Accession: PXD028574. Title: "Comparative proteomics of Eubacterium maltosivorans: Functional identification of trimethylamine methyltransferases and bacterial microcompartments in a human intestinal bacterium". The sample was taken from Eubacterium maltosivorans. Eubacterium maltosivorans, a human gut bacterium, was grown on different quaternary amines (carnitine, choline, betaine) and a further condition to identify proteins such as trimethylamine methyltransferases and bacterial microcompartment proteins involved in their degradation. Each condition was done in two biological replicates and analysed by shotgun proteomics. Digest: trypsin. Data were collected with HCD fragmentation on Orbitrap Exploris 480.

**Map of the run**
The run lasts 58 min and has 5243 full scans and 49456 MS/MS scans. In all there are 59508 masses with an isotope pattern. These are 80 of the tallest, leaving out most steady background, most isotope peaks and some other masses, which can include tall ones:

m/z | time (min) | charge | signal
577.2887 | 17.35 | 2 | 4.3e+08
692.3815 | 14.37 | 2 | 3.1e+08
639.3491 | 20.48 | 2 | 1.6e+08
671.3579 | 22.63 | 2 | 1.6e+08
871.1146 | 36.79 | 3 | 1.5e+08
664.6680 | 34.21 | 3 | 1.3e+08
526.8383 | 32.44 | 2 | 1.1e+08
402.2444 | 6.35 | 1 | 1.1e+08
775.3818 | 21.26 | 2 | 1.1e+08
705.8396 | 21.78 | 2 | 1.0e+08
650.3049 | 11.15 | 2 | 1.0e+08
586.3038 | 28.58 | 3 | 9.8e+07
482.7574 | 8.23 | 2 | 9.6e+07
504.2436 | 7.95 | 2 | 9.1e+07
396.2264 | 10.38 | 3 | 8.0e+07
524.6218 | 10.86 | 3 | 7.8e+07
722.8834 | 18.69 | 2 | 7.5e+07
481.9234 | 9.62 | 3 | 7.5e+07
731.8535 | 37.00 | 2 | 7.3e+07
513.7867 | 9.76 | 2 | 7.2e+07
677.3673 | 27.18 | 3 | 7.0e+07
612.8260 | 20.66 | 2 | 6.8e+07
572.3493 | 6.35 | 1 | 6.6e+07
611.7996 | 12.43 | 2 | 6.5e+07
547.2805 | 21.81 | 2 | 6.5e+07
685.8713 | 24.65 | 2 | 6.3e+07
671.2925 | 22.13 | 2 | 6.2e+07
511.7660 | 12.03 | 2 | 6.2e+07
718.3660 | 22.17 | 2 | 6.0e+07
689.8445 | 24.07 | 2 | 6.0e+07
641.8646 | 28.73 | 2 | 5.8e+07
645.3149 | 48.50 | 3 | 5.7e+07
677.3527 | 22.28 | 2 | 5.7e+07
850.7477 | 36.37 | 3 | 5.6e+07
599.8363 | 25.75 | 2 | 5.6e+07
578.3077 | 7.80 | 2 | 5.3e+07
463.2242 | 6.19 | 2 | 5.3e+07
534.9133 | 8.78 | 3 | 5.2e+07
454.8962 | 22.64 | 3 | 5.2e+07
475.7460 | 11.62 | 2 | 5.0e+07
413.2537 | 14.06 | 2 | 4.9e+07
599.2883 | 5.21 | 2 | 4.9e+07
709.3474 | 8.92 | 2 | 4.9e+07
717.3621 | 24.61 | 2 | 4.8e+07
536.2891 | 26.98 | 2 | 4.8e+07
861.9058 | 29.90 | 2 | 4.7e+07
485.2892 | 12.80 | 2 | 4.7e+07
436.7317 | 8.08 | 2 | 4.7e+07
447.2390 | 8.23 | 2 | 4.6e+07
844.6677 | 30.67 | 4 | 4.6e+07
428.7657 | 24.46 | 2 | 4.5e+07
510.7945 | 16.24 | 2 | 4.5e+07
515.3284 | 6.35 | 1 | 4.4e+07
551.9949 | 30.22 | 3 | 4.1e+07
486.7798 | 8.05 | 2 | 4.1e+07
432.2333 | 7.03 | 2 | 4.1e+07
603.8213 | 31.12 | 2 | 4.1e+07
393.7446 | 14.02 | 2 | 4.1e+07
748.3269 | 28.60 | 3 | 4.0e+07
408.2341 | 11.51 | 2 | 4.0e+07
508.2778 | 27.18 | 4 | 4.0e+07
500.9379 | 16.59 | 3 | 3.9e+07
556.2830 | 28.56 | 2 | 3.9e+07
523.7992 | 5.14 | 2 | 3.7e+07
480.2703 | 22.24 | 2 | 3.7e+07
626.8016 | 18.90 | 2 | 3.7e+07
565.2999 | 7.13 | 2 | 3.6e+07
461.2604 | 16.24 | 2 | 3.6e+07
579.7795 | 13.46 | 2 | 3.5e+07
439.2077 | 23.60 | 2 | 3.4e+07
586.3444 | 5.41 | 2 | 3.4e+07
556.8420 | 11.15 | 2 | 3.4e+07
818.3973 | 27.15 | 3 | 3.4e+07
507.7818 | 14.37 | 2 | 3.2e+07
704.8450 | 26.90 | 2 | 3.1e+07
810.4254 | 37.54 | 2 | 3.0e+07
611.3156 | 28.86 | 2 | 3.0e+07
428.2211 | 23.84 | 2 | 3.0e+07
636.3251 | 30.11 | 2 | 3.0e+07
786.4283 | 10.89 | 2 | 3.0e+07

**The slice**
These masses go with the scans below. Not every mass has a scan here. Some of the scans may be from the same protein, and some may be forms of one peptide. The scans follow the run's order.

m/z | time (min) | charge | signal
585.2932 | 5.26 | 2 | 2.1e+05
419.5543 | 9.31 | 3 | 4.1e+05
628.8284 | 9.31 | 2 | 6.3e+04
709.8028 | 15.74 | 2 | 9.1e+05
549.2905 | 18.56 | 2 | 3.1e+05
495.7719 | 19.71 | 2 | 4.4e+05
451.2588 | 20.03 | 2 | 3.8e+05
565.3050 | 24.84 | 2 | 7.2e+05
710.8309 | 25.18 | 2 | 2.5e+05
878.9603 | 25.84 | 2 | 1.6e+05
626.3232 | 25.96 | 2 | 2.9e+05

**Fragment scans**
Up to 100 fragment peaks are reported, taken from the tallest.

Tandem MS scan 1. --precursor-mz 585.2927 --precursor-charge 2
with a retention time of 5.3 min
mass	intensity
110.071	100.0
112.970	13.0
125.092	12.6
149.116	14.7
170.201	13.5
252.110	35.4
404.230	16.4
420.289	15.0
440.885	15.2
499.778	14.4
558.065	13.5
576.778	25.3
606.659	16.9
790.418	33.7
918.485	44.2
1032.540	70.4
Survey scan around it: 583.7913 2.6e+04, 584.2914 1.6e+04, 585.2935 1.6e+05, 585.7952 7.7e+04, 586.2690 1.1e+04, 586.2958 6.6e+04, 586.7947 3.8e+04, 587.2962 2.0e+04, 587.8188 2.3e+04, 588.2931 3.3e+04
Best hit: no confident match

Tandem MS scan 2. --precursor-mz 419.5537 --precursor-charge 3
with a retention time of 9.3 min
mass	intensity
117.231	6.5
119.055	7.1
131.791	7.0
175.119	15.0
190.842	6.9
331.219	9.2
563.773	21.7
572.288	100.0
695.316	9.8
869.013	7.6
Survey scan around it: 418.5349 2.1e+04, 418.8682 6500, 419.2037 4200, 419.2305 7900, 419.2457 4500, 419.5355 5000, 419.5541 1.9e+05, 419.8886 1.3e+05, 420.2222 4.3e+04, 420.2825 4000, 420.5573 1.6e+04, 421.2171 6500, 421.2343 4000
Best hit: IGNFIEHDRR
Estimated probability: 0.85
Matched peaks: 175.119 -> y1 | 331.219 -> y2 | 563.773 -> y9-NH3++ | 572.288 -> y9++ | 695.316 -> y5-NH3

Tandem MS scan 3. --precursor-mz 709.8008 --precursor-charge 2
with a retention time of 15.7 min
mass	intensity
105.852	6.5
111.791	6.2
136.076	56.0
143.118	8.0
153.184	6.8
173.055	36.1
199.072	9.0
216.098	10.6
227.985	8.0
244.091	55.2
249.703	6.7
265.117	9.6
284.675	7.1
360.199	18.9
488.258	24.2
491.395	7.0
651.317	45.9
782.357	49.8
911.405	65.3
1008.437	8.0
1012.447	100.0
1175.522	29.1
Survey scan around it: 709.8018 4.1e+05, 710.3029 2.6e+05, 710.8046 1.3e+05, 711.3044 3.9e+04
Best hit: DGAYTEMYQGQR
Estimated probability: 0.99
Matched peaks: 136.076 -> Imm-Y | 173.055 -> b2 | 216.098 -> a3 | 244.091 -> b3 | 265.117 -> internal YT | 360.199 -> y3 | 488.258 -> y4 | 651.317 -> y5 | 782.357 -> y6 | 911.405 -> y7 | 1012.447 -> y8

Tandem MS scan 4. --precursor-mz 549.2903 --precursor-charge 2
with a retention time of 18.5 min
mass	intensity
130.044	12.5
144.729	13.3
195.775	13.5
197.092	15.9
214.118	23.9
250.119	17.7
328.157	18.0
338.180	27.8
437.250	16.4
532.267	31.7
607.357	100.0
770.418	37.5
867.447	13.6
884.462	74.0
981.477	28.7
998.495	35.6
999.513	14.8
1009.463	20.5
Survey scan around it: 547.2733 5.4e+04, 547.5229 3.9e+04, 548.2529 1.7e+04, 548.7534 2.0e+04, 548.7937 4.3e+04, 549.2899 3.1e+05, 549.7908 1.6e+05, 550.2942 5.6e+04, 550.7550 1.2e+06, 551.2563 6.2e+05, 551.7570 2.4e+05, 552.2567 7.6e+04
Best hit: VNNYGLVYR
Estimated probability: 0.99
Matched peaks: 197.092 -> b2-NH3 | 214.118 -> b2 | 328.157 -> b3 | 338.180 -> y2 | 437.250 -> y3 | 607.357 -> y5 | 770.418 -> y6 | 867.447 -> y7-NH3 | 884.462 -> y7 | 981.477 -> y8-NH3 | 998.495 -> y8

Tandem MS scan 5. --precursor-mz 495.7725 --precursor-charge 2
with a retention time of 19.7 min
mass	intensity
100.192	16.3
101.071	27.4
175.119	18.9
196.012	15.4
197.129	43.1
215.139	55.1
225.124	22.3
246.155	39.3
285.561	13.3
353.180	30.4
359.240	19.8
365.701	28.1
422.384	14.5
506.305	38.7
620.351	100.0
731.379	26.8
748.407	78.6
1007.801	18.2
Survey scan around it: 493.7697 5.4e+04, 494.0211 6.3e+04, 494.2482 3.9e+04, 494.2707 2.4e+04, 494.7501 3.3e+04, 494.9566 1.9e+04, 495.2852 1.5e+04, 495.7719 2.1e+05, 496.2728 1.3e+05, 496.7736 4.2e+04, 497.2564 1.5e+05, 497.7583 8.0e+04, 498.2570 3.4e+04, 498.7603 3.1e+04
Best hit: ELQNFIAR
Estimated probability: 0.99
Matched peaks: 101.071 -> Imm-Q | 175.119 -> y1 | 215.139 -> a2 | 225.124 -> b2-H2O | 246.155 -> y2 | 353.180 -> b3-H2O | 359.240 -> y3 | 506.305 -> y4 | 620.351 -> y5 | 731.379 -> y6-NH3 | 748.407 -> y6

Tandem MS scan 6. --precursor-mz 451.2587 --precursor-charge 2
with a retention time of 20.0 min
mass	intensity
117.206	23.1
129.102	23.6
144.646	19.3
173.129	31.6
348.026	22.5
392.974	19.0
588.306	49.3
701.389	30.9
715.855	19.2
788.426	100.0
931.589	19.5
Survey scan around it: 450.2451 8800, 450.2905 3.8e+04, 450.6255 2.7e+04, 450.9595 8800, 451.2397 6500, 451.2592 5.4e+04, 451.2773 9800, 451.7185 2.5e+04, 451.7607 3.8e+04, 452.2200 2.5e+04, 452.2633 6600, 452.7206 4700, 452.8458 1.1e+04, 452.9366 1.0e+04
Best hit: ISIENLGR
Estimated probability: 0.90
Matched peaks: 173.129 -> a2 | 588.306 -> y5 | 701.389 -> y6 | 788.426 -> y7

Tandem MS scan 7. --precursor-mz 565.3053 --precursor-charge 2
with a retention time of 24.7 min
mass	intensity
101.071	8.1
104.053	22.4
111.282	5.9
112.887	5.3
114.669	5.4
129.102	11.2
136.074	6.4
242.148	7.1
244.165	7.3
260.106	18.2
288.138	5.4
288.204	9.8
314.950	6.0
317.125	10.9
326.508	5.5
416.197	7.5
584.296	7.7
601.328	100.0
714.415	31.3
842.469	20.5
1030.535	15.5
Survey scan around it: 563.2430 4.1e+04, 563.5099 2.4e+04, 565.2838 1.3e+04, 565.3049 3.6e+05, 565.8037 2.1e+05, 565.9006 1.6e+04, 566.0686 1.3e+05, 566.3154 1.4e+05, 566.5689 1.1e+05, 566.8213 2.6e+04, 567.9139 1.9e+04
Best hit: VGMQLPSELR
Estimated probability: 0.99
Matched peaks: 101.071 -> Imm-Q | 104.053 -> Imm-M | 129.102 -> a2 | 242.148 -> internal QL | 260.106 -> internal MQ | 288.138 -> b3 | 288.204 -> y2 | 317.125 -> internal GMQ | 416.197 -> b4 | 601.328 -> y5 | 714.415 -> y6 | 842.469 -> y7 | 1030.535 -> y9

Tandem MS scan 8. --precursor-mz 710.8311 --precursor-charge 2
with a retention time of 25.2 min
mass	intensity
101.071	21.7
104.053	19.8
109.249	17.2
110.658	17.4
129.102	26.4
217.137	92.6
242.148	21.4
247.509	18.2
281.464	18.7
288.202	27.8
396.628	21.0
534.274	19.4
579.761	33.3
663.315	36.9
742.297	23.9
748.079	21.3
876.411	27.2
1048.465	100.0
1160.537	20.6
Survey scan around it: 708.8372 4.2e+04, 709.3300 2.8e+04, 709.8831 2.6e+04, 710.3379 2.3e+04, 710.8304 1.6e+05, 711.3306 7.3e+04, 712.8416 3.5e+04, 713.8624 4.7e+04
Best hit: MLQGDNVEDMIR
Estimated probability: 0.90
Matched peaks: 101.071 -> Imm-Q | 104.053 -> Imm-M | 217.137 -> a2 | 242.148 -> internal LQ | 288.202 -> y2 | 534.274 -> y4 | 579.761 -> y10-H2O++ | 663.315 -> y5 | 876.411 -> y7 | 1048.465 -> y9

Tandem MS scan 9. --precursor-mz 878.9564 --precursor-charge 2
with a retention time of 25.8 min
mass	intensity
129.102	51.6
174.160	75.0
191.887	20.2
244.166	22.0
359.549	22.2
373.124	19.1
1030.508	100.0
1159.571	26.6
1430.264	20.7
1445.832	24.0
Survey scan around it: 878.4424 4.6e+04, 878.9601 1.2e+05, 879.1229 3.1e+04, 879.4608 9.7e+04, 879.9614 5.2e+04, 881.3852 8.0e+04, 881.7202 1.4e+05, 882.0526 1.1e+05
Best hit: ILSGNLEPSSGDVIMPK
Estimated probability: 0.60
Matched peaks: 129.102 -> y1-H2O | 244.166 -> y2 | 1030.508 -> y10 | 1159.571 -> y11

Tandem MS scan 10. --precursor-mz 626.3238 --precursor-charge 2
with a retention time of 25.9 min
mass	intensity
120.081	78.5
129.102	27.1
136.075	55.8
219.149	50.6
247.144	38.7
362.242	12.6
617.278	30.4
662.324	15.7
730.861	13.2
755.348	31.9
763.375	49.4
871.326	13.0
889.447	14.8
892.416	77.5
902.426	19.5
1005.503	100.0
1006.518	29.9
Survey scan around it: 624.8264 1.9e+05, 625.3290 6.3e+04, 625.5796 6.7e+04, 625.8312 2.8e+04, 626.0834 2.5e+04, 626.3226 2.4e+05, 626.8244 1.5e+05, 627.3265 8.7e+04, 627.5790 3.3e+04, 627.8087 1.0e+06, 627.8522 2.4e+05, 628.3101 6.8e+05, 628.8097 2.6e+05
Best hit: FVIETMEAGVR
Estimated probability: 0.90
Matched peaks: 120.081 -> Imm-F | 219.149 -> a2 | 247.144 -> b2 | 662.324 -> y6 | 763.375 -> y7 | 892.416 -> y8 | 1005.503 -> y9

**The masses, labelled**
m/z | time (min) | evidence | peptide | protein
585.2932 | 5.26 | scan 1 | unknown | -
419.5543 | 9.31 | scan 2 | IGNFIEHDRR | L-serine ammonia-lyase (A0A4P9CBT8)
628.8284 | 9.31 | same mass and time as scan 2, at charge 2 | IGNFIEHDRR | L-serine ammonia-lyase (A0A4P9CBT8)
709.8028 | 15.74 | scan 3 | DGAYTEMYQGQR | L-serine ammonia-lyase (A0A4P9CBT8)
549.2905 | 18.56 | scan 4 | VNNYGLVYR | Peptidase M20 dimerisation domain-containing protein (A0A4P9C3G5)
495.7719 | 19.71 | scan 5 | ELQNFIAR | ABC transporter ATP-binding protein (A0A4P9C832)
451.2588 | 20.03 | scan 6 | ISIENLGR | Peptidase M20 dimerisation domain-containing protein (A0A4P9C3G5)
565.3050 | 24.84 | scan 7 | VGMQLPSELR | L-serine ammonia-lyase (A0A4P9CBT8)
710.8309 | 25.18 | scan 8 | MLQGDNVEDMIR | Peptidase M20 dimerisation domain-containing protein (A0A4P9C3G5)
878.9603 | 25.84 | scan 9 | ILSGNLEPSSGDVIMPK (uncertain) | ABC transporter ATP-binding protein (A0A4P9C832), if the peptide is right
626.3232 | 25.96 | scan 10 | FVIETMEAGVR | L-serine ammonia-lyase (A0A4P9CBT8)

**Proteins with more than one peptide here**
- Scans 2, 3, 7 and 10: 4 peptides of L-serine ammonia-lyase (CPZ25_013610, A0A4P9CBT8). These scans cover residues 53-64, 280-290, 310-319 and 494-503 of its 530 residues.
- Scans 4, 6 and 8: 3 peptides of Peptidase M20 dimerisation domain-containing protein (CPZ25_000270, A0A4P9C3G5). These scans cover residues 59-67, 325-336 and 428-435 of its 448 residues.